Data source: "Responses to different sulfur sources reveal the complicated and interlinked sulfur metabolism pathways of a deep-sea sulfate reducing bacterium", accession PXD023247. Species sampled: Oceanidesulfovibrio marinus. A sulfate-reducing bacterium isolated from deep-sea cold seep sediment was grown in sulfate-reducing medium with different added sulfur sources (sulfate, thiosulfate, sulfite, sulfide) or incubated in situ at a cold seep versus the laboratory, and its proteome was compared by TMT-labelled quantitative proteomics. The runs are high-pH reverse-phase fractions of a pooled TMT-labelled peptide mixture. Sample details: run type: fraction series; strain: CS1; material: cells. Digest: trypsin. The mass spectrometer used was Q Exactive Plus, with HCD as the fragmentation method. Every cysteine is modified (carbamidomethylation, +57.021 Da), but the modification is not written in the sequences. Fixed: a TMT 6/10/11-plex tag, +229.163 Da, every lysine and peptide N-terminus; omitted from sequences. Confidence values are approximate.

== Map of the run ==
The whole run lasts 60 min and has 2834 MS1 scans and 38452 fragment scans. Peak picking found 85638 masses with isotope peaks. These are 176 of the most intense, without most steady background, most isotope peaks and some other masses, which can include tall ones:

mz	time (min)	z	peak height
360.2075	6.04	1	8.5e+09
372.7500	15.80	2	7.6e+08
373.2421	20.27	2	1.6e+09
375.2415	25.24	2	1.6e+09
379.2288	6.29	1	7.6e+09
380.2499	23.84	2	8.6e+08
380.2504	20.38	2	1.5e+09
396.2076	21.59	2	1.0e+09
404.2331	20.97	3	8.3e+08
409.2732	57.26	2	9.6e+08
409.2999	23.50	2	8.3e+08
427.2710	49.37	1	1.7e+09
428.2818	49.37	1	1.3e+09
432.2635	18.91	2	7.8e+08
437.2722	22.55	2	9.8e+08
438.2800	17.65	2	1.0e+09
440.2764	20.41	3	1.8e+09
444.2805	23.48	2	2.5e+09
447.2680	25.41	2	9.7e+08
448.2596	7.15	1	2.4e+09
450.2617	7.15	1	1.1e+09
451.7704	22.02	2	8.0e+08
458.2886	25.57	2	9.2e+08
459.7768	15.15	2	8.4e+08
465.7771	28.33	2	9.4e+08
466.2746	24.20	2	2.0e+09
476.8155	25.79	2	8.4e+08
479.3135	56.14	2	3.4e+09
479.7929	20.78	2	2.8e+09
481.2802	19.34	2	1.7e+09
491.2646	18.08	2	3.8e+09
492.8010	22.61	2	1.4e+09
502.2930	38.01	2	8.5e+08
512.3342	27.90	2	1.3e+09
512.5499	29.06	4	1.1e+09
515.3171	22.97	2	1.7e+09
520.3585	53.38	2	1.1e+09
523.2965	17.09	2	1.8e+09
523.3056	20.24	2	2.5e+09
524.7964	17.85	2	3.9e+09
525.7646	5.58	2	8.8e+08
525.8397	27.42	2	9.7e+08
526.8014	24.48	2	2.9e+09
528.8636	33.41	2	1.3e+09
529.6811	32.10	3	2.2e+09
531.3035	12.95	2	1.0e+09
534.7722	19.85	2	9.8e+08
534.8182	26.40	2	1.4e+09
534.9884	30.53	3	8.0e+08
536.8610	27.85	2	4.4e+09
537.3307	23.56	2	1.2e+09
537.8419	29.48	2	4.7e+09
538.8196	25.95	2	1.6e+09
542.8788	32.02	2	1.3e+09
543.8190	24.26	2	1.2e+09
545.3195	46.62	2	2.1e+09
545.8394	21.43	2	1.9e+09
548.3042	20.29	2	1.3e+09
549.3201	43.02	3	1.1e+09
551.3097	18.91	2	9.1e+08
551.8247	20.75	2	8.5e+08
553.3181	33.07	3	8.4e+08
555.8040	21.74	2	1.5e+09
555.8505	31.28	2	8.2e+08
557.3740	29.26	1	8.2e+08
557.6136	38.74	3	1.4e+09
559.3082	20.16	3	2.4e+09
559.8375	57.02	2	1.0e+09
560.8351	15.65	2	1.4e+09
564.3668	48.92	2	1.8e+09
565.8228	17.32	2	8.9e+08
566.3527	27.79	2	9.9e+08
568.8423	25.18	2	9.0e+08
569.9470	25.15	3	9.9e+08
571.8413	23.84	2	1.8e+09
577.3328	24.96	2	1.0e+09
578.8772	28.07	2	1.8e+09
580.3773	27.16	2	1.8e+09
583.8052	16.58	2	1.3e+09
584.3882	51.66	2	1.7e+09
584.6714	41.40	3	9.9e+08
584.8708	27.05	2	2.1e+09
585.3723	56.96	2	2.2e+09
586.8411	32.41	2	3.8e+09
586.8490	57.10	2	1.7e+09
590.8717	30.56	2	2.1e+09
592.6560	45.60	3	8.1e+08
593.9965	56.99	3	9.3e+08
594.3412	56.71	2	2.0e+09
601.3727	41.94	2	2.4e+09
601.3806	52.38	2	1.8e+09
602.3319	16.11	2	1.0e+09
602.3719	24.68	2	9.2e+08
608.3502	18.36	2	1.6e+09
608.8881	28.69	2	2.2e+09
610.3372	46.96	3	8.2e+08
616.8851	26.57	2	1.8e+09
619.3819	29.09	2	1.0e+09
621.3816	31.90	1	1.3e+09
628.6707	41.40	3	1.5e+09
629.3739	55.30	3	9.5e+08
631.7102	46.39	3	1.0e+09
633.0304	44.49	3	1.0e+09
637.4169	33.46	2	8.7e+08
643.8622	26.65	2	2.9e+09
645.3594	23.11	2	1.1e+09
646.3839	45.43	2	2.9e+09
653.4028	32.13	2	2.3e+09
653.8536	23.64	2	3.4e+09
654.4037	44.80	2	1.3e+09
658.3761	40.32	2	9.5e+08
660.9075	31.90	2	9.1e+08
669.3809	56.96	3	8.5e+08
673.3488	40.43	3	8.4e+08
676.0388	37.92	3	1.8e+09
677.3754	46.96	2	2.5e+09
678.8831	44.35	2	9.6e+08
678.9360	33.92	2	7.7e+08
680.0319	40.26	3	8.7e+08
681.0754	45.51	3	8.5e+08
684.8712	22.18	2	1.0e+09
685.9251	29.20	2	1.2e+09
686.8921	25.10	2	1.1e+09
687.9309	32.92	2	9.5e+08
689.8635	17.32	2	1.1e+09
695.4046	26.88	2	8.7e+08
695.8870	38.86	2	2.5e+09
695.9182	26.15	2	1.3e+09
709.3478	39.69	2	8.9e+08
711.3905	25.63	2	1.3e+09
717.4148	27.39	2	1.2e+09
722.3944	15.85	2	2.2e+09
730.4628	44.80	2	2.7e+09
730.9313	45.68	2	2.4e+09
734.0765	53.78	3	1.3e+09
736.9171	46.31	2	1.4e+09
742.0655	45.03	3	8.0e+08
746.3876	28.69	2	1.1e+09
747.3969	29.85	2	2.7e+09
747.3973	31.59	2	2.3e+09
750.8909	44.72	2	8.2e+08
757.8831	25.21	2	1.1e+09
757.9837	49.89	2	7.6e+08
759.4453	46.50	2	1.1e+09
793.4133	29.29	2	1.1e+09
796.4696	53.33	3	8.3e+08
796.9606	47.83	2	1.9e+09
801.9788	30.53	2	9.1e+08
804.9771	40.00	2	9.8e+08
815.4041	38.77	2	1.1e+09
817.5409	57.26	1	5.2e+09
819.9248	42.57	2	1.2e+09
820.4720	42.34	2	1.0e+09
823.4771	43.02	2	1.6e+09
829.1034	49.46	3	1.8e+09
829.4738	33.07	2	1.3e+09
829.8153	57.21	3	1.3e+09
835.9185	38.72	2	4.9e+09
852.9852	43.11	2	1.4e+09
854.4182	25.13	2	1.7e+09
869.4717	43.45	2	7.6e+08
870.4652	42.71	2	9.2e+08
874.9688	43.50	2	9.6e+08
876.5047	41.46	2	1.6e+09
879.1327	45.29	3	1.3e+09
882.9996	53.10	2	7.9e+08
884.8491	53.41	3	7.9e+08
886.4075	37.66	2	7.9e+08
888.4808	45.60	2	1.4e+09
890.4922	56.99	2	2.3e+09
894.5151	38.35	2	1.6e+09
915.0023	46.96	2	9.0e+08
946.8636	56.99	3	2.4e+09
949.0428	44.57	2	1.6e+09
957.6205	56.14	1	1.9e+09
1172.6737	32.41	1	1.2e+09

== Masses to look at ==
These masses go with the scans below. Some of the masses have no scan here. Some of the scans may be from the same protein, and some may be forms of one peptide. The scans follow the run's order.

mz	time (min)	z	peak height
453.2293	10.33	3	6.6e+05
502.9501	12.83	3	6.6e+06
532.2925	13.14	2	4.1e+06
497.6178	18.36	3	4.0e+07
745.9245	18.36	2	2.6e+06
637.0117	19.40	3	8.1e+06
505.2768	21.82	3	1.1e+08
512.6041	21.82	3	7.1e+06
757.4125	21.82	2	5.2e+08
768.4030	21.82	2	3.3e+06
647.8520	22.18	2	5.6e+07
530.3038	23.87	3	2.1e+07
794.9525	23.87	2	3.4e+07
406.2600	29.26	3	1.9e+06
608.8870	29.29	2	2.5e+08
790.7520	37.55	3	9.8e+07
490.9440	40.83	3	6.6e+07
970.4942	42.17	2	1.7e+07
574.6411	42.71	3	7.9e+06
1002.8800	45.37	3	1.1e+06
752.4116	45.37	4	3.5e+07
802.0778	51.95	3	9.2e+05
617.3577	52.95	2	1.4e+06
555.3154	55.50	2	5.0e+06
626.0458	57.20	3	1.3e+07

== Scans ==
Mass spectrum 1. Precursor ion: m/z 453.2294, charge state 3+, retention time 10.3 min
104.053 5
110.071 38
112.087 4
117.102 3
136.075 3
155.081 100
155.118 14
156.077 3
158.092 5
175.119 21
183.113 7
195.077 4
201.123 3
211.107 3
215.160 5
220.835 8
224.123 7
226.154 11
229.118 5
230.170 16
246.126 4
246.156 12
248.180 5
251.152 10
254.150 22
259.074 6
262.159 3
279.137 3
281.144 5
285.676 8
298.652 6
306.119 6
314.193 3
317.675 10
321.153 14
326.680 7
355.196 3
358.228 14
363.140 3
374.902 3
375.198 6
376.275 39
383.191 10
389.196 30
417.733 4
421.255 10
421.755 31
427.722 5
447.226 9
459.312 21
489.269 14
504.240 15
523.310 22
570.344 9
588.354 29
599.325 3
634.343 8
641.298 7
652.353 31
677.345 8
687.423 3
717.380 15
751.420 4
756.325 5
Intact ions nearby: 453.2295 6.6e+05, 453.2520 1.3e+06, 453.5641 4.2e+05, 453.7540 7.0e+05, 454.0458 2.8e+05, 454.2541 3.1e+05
Hits:
* QMIDHEEAR, probability 99%
From: Uncharacterized protein (E8L03_20305, A0ABX6NLV5)
Annotated peaks: 104.053 = immonium M; 110.071 = immonium H; 112.087 = immonium R-NH3; 158.092 = y1-NH3; 175.119 = y1; 230.170 = intact tag; 246.156 = y2; 321.153 = y5++; 358.228 = b1; 375.198 = y3; 427.722 = b5++; 447.226 = prec-H2O+++; 489.269 = b2; 504.240 = y4; 641.298 = y5; 717.380 = b4; 756.325 = y6

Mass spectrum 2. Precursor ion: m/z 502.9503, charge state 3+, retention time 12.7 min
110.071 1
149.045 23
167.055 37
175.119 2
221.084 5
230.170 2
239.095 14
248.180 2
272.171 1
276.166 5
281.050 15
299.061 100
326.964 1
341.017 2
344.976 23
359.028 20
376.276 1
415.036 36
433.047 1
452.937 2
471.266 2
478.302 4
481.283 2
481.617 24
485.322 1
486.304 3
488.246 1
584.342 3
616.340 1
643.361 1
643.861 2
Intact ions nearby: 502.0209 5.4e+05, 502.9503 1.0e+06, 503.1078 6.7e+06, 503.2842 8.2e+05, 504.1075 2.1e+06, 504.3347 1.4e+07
Hits:
* VGKPDM[Oxidation]ETR, probability 90%
From: Elongation factor P (efp, A0A6P1ZJR4)
Annotated peaks: 175.119 = y1; 230.170 = intact tag; 276.166 = y2; 478.302 = b5++; 481.617 = prec-CH4SO+++; 488.246 = y4-CH4SO; 616.340 = b7++

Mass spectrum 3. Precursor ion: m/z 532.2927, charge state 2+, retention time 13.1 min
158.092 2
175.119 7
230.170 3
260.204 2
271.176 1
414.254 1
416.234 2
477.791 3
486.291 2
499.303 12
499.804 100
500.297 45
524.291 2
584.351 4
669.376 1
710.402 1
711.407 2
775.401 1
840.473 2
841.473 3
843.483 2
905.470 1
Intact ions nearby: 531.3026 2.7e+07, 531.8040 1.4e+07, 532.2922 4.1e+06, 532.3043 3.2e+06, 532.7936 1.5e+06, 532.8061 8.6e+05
Hits:
* ADM[Oxidation]VVGAR, probability 50%
* none of these, probability 50%
From: Glycosyltransferase family 2 protein (DQK91_07615, A0A6P1ZJT0), if the peptide is right
Annotated peaks: 158.092 = y1-NH3; 175.119 = y1; 230.170 = intact tag; 416.234 = b2; 584.351 = y6-CH4SO

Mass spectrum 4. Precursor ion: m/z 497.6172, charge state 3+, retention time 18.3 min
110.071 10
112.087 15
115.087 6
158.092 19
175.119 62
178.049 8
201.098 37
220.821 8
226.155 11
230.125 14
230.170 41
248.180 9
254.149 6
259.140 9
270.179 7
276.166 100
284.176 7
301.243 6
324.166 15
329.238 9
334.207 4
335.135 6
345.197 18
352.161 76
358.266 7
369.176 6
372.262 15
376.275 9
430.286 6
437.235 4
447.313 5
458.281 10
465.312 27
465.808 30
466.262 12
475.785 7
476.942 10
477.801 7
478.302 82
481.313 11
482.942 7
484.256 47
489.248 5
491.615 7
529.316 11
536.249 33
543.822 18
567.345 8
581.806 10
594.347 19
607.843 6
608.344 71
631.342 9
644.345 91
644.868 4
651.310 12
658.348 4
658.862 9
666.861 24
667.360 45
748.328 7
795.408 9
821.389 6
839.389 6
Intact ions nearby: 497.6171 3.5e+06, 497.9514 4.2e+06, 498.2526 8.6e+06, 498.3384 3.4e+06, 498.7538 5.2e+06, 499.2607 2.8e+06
Compared with scan 2, the neutral mass is about 16.00 Da lighter. The peaks in common include scan 2's b5++, y1 and y2. Moved by the same mass, divided by the ion's charge: scan 2's b7++ to 608.344.
Hits:
* VGKPDMETR, probability 95%
From: Elongation factor P (efp, A0A6P1ZJR4)
Annotated peaks: 112.087 = immonium R-NH3; 158.092 = y1-NH3; 175.119 = y1; 230.170 = intact tag; 259.140 = y2-NH3; 276.166 = y2; 301.243 = a1; 329.238 = b1; 358.266 = a2; 372.262 = b3++; 478.302 = b5++; 491.615 = prec-H2O+++; 536.249 = y4; 543.822 = b6++; 581.806 = y8++; 608.344 = b7++; 658.862 = b8++; 748.328 = y6

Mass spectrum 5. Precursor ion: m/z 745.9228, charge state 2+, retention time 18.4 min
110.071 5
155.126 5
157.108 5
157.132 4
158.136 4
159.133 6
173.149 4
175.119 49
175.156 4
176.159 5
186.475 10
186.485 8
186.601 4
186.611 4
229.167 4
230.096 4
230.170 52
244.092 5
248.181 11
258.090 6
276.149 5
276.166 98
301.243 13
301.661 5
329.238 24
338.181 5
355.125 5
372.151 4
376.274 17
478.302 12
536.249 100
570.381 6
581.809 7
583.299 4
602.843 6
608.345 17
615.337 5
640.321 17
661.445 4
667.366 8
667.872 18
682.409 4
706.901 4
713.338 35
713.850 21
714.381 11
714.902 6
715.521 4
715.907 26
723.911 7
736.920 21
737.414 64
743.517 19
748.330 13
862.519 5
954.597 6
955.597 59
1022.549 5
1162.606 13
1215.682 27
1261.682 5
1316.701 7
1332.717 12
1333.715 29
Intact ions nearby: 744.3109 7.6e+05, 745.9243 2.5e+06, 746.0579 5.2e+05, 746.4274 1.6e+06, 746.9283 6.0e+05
The same neutral mass as scan 4, at another charge and at about the same time. The peaks in common include scan 4's b1, b5++, b7++, y1, y2, y4, y6 and y8++.
Hits:
* VGKPDMETR, probability 95%
From: Elongation factor P (efp, A0A6P1ZJR4)
Annotated peaks: 157.108 = y1-H2O; 175.119 = y1; 230.170 = intact tag; 276.166 = y2; 301.243 = a1; 329.238 = b1; 478.302 = b5++; 536.249 = y4; 581.809 = y8++; 608.345 = b7++; 715.521 = a3; 736.920 = prec-H2O++; 737.414 = prec-NH3++; 743.517 = b3; 748.330 = y6; 955.597 = b5; 1162.606 = y8; 1215.682 = b7

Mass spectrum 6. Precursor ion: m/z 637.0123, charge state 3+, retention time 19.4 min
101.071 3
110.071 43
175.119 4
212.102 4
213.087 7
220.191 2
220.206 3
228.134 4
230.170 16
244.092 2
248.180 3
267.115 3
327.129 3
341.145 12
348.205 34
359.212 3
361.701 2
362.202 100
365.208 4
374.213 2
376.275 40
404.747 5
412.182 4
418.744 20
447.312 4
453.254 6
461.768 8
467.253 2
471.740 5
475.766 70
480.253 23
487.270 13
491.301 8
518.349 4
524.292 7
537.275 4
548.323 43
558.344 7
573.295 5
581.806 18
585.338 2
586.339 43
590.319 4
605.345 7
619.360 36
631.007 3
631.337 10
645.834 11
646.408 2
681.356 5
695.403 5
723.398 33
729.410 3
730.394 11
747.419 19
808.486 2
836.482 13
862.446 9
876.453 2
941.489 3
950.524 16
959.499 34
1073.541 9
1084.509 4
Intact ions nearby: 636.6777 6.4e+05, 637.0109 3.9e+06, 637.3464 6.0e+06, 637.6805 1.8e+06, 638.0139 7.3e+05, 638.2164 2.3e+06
Hits:
* EQVHINPDQAGDK, probability 99%
From: Elongation factor P (efp, A0A6P1ZJR4)
Annotated peaks: 101.071 = immonium Q; 110.071 = immonium H; 212.102 = NP internal; 213.087 = PD internal; 228.134 = QV internal; 230.170 = intact tag; 244.092 = DQ internal; 327.129 = NPD internal; 341.145 = PDQ internal; 359.212 = b1; 362.202 = b4++; 365.208 = y5-H2O++; 374.213 = y5++; 376.275 = y1; 412.182 = PDQA internal; 418.744 = b5++; 467.253 = b6-NH3++; 471.740 = y7-NH3++; 475.766 = b6++; 480.253 = y7++; 487.270 = b2; 491.301 = y2; 524.292 = b7++; 537.275 = y8++; 548.323 = y3; 558.344 = a3; 573.295 = b8-NH3++; 581.806 = b8++; 586.339 = b3; 619.360 = y4; 631.007 = prec-H2O+++; 631.337 = prec-NH3+++; 645.834 = b9++; 681.356 = b10++; 695.403 = a4; 723.398 = b4; 729.410 = y5-H2O; 730.394 = y5-NH3; 747.419 = y5; 808.486 = a5; 836.482 = b5; 862.446 = y6; 941.489 = y7-H2O; 950.524 = b6; 959.499 = y7; 1073.541 = y8

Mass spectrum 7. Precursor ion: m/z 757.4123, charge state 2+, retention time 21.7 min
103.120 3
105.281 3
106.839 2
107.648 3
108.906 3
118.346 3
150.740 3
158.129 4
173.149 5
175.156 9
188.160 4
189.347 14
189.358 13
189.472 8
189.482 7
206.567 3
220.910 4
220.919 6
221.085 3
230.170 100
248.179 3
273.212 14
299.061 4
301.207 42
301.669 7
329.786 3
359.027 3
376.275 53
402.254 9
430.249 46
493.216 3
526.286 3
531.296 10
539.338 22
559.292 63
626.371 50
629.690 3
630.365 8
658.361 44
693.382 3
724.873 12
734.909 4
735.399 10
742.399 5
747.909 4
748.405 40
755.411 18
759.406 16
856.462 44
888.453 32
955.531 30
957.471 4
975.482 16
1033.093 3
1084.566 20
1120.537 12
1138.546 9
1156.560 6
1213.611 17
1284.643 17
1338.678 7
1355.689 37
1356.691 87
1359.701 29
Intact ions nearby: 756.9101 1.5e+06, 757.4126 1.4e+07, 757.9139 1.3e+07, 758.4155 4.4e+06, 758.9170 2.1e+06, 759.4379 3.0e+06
Hits:
* AEEVTESYK, probability 99%
From: Uncharacterized protein (E8L03_20305, A0ABX6NLV5)
Annotated peaks: 230.170 = intact tag; 273.212 = a1; 301.207 = b1; 376.275 = y1; 402.254 = a2; 430.249 = b2; 531.296 = a3; 539.338 = y2; 559.292 = b3; 626.371 = y3; 630.365 = a4; 658.361 = b4; 748.405 = prec-H2O++; 755.411 = y4; 759.406 = b5; 856.462 = y5; 888.453 = b6; 955.531 = y6; 957.471 = b7-H2O; 975.482 = b7; 1084.566 = y7; 1120.537 = b8-H2O; 1138.546 = b8; 1213.611 = y8

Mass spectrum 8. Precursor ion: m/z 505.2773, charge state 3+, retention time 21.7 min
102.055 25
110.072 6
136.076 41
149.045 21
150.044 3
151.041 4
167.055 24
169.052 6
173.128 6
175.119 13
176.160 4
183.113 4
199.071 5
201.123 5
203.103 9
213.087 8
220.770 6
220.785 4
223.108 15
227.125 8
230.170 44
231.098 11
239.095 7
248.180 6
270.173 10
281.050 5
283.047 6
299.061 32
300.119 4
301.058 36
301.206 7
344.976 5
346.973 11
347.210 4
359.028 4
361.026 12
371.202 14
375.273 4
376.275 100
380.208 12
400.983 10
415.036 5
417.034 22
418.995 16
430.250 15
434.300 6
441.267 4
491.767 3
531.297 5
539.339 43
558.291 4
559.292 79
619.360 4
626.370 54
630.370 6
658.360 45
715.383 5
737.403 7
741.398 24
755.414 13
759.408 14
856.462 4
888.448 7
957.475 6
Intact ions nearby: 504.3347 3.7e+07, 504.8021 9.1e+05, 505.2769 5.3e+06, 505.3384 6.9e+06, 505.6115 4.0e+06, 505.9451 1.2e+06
Same neutral mass as scan 7, at another charge and at about the same time. Shared peaks include that scan's b4, b5, b6, y1, y2, y3, y4 and y5.
Hits:
* AEEVTESYK, probability 99%
From: Uncharacterized protein (E8L03_20305, A0ABX6NLV5)
Annotated peaks: 102.055 = immonium E; 136.076 = immonium Y; 173.128 = VT-CO internal; 183.113 = VT-H2O internal; 201.123 = VT internal; 203.103 = TE-CO internal; 213.087 = TE-H2O internal; 230.170 = intact tag; 231.098 = TE internal; 270.173 = y2++; 301.206 = b1; 376.275 = y1; 430.250 = b2; 531.297 = a3; 539.339 = y2; 559.292 = b3; 626.370 = y3; 630.370 = a4; 658.360 = b4; 737.403 = y4-H2O; 741.398 = b5-H2O; 755.414 = y4; 759.408 = b5; 856.462 = y5; 888.448 = b6; 957.475 = b7-H2O

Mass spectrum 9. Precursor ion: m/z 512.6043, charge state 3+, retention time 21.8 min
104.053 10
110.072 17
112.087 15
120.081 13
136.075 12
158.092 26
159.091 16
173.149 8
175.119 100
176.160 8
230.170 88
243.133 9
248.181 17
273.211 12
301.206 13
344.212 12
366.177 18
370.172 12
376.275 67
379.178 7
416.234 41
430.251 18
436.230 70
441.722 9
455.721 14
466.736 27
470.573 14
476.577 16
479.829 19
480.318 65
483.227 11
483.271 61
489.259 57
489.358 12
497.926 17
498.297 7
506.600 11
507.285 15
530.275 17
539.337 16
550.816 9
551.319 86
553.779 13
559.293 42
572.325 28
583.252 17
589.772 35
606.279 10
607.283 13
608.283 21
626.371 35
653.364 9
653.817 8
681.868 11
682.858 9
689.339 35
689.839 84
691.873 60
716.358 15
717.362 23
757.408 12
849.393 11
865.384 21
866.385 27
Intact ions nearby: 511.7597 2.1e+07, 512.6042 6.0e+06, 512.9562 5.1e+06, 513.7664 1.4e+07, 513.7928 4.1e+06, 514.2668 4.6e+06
Relative to scan 8, this peptide measures about 21.98 Da heavier. The peaks in common include that scan's b1, b2, b3, y1, y2 and y3.
Hits:
* AEEVTESYK with a sodium ion in place of a proton (+21.982 Da); the site is not settled, probability 90%
From: Uncharacterized protein (E8L03_20305, A0ABX6NLV5)
Annotated peaks: 136.075 = immonium Y; 230.170 = intact tag; 273.211 = a1; 301.206 = b1; 376.275 = y1; 430.251 = b2; 489.259 = y6++; 506.600 = prec-H2O+++; 539.337 = y2; 553.779 = y7++; 559.293 = b3; 626.371 = y3

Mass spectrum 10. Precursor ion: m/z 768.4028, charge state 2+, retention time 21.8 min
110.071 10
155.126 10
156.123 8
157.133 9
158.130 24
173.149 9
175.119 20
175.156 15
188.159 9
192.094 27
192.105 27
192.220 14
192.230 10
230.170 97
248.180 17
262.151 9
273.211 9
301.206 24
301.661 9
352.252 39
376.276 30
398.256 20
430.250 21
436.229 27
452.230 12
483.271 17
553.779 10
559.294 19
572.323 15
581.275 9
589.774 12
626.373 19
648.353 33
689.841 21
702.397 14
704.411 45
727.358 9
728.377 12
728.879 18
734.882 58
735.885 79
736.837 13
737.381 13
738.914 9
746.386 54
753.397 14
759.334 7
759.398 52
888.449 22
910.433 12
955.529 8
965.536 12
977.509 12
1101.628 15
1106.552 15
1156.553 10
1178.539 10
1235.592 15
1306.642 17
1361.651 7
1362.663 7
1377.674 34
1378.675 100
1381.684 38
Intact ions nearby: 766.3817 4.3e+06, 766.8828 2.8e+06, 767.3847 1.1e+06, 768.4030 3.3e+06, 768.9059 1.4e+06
Same neutral mass as scan 9, at another charge and at about the same time. The peaks in common include scan 9's b1, b2, b3, y1, y3 and y7++.
Hits:
* AEEVTESYK, carrying a sodium ion in place of a proton (+21.982 Da) at an undetermined site, probability 90%
From: Uncharacterized protein (E8L03_20305, A0ABX6NLV5)
Annotated peaks: 230.170 = intact tag; 273.211 = a1; 301.206 = b1; 376.276 = y1; 430.250 = b2; 553.779 = y7++; 559.294 = b3; 626.373 = y3; 910.433 = b6; 977.509 = y6; 1106.552 = y7; 1235.592 = y8

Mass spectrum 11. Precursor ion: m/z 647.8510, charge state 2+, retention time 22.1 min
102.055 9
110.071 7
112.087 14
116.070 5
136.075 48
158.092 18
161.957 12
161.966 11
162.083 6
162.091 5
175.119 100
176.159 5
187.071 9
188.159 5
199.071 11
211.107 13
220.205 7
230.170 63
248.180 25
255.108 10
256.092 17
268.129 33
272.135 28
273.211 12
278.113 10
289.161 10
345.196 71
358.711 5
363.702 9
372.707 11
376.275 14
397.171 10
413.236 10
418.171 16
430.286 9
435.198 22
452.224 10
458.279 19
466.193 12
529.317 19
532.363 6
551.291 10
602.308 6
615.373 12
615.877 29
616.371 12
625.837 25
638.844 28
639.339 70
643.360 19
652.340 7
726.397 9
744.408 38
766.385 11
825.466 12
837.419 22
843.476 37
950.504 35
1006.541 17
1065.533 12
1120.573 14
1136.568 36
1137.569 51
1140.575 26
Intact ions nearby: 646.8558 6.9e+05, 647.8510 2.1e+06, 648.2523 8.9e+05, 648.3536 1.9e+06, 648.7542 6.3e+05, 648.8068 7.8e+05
Hits:
* DLANTVYNR, probability 99%
From: Glycosyltransferase family 2 protein (DQK91_07615, A0A6P1ZJT0)
Annotated peaks: 112.087 = immonium R-NH3; 136.075 = immonium Y; 158.092 = y1-NH3; 175.119 = y1; 230.170 = intact tag; 272.135 = y2-NH3; 278.113 = YN internal; 289.161 = y2; 345.196 = b1; 430.286 = a2; 435.198 = y3-NH3; 452.224 = y3; 458.279 = b2; 529.317 = b3; 551.291 = y4; 638.844 = prec-H2O++; 639.339 = prec-NH3++; 643.360 = b4; 652.340 = y5; 726.397 = b5-H2O; 744.408 = b5; 766.385 = y6; 825.466 = b6-H2O; 837.419 = y7; 843.476 = b6; 950.504 = y8; 1006.541 = b7; 1120.573 = b8

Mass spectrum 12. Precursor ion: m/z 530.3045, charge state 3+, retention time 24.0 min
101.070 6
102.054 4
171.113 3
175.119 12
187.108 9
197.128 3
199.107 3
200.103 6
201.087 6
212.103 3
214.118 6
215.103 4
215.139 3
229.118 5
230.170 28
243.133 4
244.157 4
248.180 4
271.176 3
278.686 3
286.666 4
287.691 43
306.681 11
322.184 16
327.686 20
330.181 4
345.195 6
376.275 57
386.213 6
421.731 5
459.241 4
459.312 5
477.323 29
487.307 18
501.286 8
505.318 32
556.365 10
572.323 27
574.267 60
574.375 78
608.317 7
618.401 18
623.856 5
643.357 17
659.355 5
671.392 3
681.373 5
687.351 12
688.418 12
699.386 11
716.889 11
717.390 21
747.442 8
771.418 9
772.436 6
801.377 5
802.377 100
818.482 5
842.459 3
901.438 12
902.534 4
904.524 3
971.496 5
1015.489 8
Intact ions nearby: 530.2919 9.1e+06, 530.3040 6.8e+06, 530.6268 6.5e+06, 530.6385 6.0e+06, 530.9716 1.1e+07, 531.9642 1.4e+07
Hits:
* AAEAAQAEIEK, probability 99%
From: Glycosyltransferase family 2 protein (DQK91_07615, A0A6P1ZJT0)
Annotated peaks: 101.070 = immonium Q; 102.054 = immonium E; 230.170 = intact tag; 244.157 = y2-H2O++; 376.275 = y1; 487.307 = y2-H2O; 501.286 = b3; 505.318 = y2; 572.323 = b4; 618.401 = y3; 643.357 = b5; 747.442 = y4; 771.418 = b6; 818.482 = y5; 842.459 = b7; 971.496 = b8
Further peaks fit a co-eluting peptide: DNDIDVNPTK, charge 3, m/z 530.29; its peaks: 459.241 = b2; 477.323 = y2; 574.267 = b3; 574.375 = y3; 687.351 = b4; 688.418 = y4; 802.377 = b5; 1015.489 = b7

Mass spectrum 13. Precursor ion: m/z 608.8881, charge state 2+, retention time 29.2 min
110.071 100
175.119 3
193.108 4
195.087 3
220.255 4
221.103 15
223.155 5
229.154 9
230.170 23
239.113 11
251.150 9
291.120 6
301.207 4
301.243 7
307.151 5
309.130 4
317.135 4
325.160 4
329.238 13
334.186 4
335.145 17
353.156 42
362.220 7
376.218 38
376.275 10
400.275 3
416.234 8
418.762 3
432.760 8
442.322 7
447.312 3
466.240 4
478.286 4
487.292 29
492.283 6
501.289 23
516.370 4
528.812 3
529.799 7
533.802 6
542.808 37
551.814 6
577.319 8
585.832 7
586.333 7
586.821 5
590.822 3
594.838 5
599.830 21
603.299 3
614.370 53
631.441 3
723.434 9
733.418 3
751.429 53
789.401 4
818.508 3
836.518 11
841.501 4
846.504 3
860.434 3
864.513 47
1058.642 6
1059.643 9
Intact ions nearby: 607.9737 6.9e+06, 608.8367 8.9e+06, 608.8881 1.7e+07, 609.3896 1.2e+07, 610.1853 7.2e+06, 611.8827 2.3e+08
Hits:
* VAADLAAK, probability 90%
From: VWA domain-containing protein (E8L03_20660, A0ABX6NKI0)
Annotated peaks: 230.170 = intact tag; 301.243 = a1; 329.238 = b1; 376.275 = y1; 400.275 = b2; 447.312 = y2; 586.333 = b4; 841.501 = b7

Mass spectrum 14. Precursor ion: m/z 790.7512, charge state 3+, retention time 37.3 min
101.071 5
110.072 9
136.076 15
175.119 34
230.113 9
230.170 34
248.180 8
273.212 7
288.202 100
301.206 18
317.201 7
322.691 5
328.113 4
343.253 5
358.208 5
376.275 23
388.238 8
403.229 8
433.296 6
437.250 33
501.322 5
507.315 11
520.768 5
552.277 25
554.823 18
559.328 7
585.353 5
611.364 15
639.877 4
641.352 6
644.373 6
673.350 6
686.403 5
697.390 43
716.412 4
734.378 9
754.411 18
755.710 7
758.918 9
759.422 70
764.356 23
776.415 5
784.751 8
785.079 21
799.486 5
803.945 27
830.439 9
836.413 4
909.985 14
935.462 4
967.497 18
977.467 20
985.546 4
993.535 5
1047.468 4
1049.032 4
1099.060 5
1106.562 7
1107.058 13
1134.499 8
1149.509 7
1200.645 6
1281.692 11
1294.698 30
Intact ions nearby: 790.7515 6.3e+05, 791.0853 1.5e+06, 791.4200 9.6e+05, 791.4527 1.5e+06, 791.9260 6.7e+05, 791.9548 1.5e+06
Hits: no confident match
Seems to contain ions of: NAGLTIGETGGIQVDAHMK, charge 3, m/z 790.77; its peaks: 376.275 = y1; 507.315 = y2; 585.353 = b4; 644.373 = y3; 686.403 = b5; 799.486 = b6; 830.439 = y5; 985.546 = b8; 1200.645 = b11

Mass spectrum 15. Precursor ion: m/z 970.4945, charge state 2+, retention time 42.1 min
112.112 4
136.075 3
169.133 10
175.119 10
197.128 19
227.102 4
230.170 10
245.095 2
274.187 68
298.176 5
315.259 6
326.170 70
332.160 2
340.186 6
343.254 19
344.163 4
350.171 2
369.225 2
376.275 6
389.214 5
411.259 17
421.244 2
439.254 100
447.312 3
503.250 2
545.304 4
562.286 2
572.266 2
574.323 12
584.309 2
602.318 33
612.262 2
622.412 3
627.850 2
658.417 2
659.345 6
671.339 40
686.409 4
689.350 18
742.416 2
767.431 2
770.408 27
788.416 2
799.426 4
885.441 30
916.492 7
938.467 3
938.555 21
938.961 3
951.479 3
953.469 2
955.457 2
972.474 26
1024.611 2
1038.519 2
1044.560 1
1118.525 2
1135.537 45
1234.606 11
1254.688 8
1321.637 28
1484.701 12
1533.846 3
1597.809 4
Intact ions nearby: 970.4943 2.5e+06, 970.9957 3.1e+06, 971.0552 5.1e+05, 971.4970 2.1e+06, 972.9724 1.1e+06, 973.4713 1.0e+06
Hits: no reliable match

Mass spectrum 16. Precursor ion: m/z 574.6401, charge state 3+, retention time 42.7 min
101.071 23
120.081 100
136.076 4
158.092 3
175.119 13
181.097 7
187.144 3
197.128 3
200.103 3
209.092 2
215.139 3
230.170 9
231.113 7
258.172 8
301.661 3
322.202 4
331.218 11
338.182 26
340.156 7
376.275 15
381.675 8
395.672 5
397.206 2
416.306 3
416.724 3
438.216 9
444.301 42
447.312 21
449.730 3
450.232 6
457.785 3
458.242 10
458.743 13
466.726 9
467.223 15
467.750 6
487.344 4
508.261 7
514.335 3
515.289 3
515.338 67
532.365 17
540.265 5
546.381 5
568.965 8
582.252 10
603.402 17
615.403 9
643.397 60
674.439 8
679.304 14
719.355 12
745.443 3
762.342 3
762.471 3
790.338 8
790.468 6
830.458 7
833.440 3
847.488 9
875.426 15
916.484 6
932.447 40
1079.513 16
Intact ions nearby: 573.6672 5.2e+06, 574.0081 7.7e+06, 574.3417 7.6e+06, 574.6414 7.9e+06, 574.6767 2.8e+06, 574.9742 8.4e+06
Hits: no reliable match

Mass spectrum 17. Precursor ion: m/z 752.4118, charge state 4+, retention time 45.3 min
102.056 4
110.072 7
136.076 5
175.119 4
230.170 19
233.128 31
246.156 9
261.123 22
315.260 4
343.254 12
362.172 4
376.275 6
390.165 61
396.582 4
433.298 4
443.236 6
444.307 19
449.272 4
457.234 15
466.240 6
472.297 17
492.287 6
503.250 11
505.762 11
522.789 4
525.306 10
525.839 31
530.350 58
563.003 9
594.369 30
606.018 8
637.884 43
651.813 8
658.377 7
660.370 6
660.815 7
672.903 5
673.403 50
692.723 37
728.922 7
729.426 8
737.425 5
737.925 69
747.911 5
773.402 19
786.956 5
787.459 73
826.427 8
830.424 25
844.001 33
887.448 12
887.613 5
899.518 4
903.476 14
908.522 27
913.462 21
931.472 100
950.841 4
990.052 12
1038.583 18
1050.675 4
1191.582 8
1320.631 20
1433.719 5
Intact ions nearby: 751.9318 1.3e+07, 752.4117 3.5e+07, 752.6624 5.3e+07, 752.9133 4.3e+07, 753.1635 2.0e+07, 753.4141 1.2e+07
Hits:
* IEWDGTPYEIVEASHYKPGK, probability 99%
From: Elongation factor P (efp, A0A6P1ZJR4)
Annotated peaks: 102.056 = immonium E; 110.072 = immonium H; 136.076 = immonium Y; 230.170 = intact tag; 233.128 = PY-CO internal; 261.123 = PY internal; 315.260 = a1; 343.254 = b1; 362.172 = TPY internal; 376.275 = y1; 390.165 = PYE internal; 396.582 = y6+++; 433.298 = y2; 444.307 = y4++; 449.272 = y8+++; 472.297 = b2; 492.287 = y9+++; 503.250 = PYEI internal; 525.306 = y10+++; 525.839 = y5++; 530.350 = y3; 563.003 = y11+++; 594.369 = y6++; 606.018 = y12+++; 637.884 = y7++; 658.377 = b3; 660.370 = y13+++; 673.403 = y8++; 692.723 = y14+++; 728.922 = y9-H2O++; 729.426 = y9-H2O++ isotope; 737.925 = y9++; 747.911 = prec-H2O++++; 773.402 = b4; 787.459 = y10++; 826.427 = b17+++; 830.424 = b5; 844.001 = y11++; 887.613 = y4; 899.518 = y12-H2O++; 903.476 = a6; 908.522 = y12++; 913.462 = b6-H2O; 931.472 = b6; 990.052 = y13++; 1038.583 = y14++; 1050.675 = y5; 1191.582 = b8; 1320.631 = b9; 1433.719 = b10

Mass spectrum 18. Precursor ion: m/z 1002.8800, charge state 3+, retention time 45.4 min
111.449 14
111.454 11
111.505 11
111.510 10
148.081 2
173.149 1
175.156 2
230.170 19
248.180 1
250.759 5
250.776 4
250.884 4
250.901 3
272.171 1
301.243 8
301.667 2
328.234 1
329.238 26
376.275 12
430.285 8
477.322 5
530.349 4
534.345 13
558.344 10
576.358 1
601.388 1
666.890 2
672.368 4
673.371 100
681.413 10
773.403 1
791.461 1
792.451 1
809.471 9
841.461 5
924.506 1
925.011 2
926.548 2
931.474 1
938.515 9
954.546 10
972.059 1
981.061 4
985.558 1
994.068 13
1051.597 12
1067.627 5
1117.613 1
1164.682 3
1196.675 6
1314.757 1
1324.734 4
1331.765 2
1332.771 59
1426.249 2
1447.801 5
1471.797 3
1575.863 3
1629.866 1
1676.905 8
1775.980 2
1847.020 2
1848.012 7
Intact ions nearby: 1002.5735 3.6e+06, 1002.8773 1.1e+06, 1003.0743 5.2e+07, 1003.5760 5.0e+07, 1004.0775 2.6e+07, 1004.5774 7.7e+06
Same neutral mass as scan 17, in a different charge state and at about the same time. Recurring here: that scan's b4, b6, y1 and y3.
Hits:
* IEWDGTPYEIVEASHYKPGK, probability 60%
* none of these, probability 40%
From: Elongation factor P (efp, A0A6P1ZJR4), if the peptide is right
Annotated peaks: 230.170 = intact tag; 376.275 = y1; 530.349 = y3; 773.403 = b4; 931.474 = b6; 1117.613 = y16++
Further peaks fit a co-eluting peptide: VTQDPAILEQFGTK, charge 2, m/z 1003.07; its peaks: 430.285 = b2; 477.322 = y2; 534.345 = y3; 558.344 = b3; 673.371 = b4; 681.413 = y4; 809.471 = y5; 841.461 = b6; 938.515 = y6; 954.546 = b7; 1051.597 = y7; 1067.627 = b8; 1164.682 = y8; 1196.675 = b9; 1324.734 = b10; 1332.771 = y10; 1447.801 = y11; 1471.797 = b11; 1575.863 = y12; 1629.866 = b13; 1676.905 = y13

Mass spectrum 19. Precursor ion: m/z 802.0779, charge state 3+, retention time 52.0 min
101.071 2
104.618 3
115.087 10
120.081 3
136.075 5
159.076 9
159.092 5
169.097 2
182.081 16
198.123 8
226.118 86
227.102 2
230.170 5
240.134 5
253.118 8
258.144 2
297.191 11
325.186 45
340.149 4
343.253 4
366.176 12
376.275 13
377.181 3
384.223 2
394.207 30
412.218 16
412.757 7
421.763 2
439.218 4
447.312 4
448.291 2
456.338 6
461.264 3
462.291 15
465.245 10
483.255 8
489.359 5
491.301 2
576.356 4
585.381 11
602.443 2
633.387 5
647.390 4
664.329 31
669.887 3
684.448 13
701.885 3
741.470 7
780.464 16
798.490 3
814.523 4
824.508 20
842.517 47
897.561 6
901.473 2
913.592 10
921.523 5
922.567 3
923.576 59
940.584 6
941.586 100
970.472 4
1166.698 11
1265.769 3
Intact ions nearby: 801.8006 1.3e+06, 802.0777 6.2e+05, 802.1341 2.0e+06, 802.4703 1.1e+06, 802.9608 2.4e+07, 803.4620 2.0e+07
Hits:
* SVYDEFPEWTPGLYDK, probability 90%
From: DctP family TRAP transporter solute-binding subunit (E8L03_00915, A0ABX6NCU5)
Annotated peaks: 120.081 = immonium F; 136.075 = immonium Y; 159.092 = immonium W; 230.170 = intact tag; 376.275 = y1; 461.264 = y6++; 491.301 = y2; 921.523 = y6; 970.472 = b6

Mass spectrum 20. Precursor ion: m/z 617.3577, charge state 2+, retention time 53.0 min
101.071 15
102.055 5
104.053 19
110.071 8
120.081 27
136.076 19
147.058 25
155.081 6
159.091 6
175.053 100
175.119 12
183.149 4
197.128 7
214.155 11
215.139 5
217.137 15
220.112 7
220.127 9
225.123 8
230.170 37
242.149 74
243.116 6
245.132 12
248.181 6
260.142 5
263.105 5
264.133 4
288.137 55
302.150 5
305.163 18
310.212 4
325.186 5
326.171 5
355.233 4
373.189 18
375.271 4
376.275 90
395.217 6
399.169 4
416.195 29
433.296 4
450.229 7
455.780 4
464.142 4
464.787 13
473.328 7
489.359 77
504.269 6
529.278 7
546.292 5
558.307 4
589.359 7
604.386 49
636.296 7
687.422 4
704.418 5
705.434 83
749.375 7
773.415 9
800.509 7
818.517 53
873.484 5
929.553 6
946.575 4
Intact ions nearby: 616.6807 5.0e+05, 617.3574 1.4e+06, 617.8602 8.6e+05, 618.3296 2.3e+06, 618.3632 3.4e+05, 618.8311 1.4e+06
Hits: no confident match

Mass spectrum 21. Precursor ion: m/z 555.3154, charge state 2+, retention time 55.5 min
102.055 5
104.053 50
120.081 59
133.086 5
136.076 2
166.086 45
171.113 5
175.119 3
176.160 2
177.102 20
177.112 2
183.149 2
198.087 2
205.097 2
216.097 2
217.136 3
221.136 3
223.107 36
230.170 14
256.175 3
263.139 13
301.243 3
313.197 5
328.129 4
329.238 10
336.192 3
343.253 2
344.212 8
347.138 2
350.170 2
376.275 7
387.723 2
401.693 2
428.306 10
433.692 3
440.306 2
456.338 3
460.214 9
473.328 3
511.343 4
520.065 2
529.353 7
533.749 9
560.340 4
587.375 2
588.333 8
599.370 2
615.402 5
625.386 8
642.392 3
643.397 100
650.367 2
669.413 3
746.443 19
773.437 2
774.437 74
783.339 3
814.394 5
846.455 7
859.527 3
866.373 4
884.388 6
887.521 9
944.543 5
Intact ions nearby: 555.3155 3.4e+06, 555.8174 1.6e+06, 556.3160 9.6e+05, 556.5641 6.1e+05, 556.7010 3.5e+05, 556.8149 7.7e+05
Hits:
* VVTNMLGF, probability 99%
From: histidine kinase (E8L03_03605, A0ABX6NCU8)
Annotated peaks: 104.053 = immonium M; 120.081 = immonium F; 166.086 = y1; 171.113 = LG internal; 198.087 = TN-H2O internal; 205.097 = y2-H2O; 216.097 = TN internal; 223.107 = y2; 230.170 = intact tag; 301.243 = a1; 329.238 = b1; 336.192 = y3; 347.138 = TNM internal; 428.306 = b2; 511.343 = b3-H2O; 529.353 = b3; 615.402 = a4; 625.386 = b4-H2O; 643.397 = b4; 746.443 = a5; 774.437 = b5; 859.527 = a6; 887.521 = b6; 944.543 = b7

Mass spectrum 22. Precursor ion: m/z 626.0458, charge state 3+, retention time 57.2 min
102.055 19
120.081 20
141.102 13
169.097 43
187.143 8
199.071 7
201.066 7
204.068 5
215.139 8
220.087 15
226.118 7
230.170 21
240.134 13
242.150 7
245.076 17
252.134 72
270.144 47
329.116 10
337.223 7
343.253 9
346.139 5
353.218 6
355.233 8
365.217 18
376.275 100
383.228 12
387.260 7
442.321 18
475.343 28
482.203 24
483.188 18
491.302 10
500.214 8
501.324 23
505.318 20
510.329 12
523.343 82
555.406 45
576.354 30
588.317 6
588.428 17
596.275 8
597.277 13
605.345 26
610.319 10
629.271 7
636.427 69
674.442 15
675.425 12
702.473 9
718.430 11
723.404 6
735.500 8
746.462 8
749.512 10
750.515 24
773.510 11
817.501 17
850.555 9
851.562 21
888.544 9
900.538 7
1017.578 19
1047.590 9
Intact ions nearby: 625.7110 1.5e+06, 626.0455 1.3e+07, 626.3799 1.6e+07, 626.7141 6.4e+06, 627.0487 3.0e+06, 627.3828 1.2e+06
Hits:
* IAFLVDELAVAEK, probability 99%
From: histidine kinase (E8L03_03605, A0ABX6NCU8)
Annotated peaks: 102.055 = immonium E; 120.081 = immonium F; 230.170 = intact tag; 242.150 = AVA internal; 343.253 = b1; 355.233 = LAVA internal; 365.217 = y5-NH3++; 376.275 = y1; 505.318 = y2; 576.354 = y3; 674.442 = b4; 675.425 = y4; 723.404 = y11-NH3++; 746.462 = y5; 773.510 = b5; 888.544 = b6; 1017.578 = b7

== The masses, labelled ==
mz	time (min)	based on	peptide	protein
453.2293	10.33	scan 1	QMIDHEEAR	Uncharacterized protein (A0ABX6NLV5)
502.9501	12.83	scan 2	VGKPDM[Oxidation]ETR	efp
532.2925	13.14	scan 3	ADM[Oxidation]VVGAR (uncertain)	Glycosyltransferase family 2 protein (A0A6P1ZJT0), if the peptide is right
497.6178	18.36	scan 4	VGKPDMETR	efp
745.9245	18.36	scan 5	VGKPDMETR	efp
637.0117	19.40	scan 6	EQVHINPDQAGDK	efp
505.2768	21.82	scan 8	AEEVTESYK	Uncharacterized protein (A0ABX6NLV5)
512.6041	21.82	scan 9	AEEVTESYK + a sodium ion in place of a proton (+21.982 Da) (site open)	Uncharacterized protein (A0ABX6NLV5)
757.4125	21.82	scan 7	AEEVTESYK	Uncharacterized protein (A0ABX6NLV5)
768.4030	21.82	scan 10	AEEVTESYK + a sodium ion in place of a proton (+21.982 Da) (site open)	Uncharacterized protein (A0ABX6NLV5)
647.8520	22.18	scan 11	DLANTVYNR	Glycosyltransferase family 2 protein (A0A6P1ZJT0)
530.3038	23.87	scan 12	AAEAAQAEIEK	Glycosyltransferase family 2 protein (A0A6P1ZJT0)
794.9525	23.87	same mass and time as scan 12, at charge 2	AAEAAQAEIEK	Glycosyltransferase family 2 protein (A0A6P1ZJT0)
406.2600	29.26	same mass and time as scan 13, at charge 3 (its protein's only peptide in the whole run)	VAADLAAK	VWA domain-containing protein (A0ABX6NKI0) (rests on one peptide)
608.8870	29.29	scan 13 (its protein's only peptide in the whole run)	VAADLAAK	VWA domain-containing protein (A0ABX6NKI0) (rests on one peptide)
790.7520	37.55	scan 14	unassigned	-
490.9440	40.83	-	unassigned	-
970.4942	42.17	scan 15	unassigned	-
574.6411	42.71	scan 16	unassigned	-
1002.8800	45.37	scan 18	IEWDGTPYEIVEASHYKPGK (uncertain)	efp, if the peptide is right
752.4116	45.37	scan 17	IEWDGTPYEIVEASHYKPGK	efp
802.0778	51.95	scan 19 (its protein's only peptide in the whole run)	SVYDEFPEWTPGLYDK	DctP family TRAP transporter solute-binding subunit (A0ABX6NCU5) (rests on one peptide)
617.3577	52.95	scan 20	unassigned	-
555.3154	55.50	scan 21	VVTNMLGF	histidine kinase (A0ABX6NCU8)
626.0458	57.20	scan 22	IAFLVDELAVAEK	histidine kinase (A0ABX6NCU8)

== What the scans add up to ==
- Scans 1, 7, 8, 9 and 10: 2 peptides of Uncharacterized protein (E8L03_20305, A0ABX6NLV5). These scans cover residues 70-78 and 125-133 of its 135 residues.
- Scans 2, 4, 5, 6 and 17: 3 peptides of Elongation factor P (efp, A0A6P1ZJR4). These scans cover residues 13-32, 60-68 and 89-101 of its 188 residues. Scan 18 may belong here too.
- Scans 11 and 12: 2 peptides of Glycosyltransferase family 2 protein (DQK91_07615, A0A6P1ZJT0). These scans cover residues 125-133 and 289-299 of its 311 residues. Scan 3 may belong here too.
- Scans 21 and 22: 2 peptides of histidine kinase (E8L03_03605, A0ABX6NCU8). These scans cover residues 10-22 and 430-437 of its 620 residues.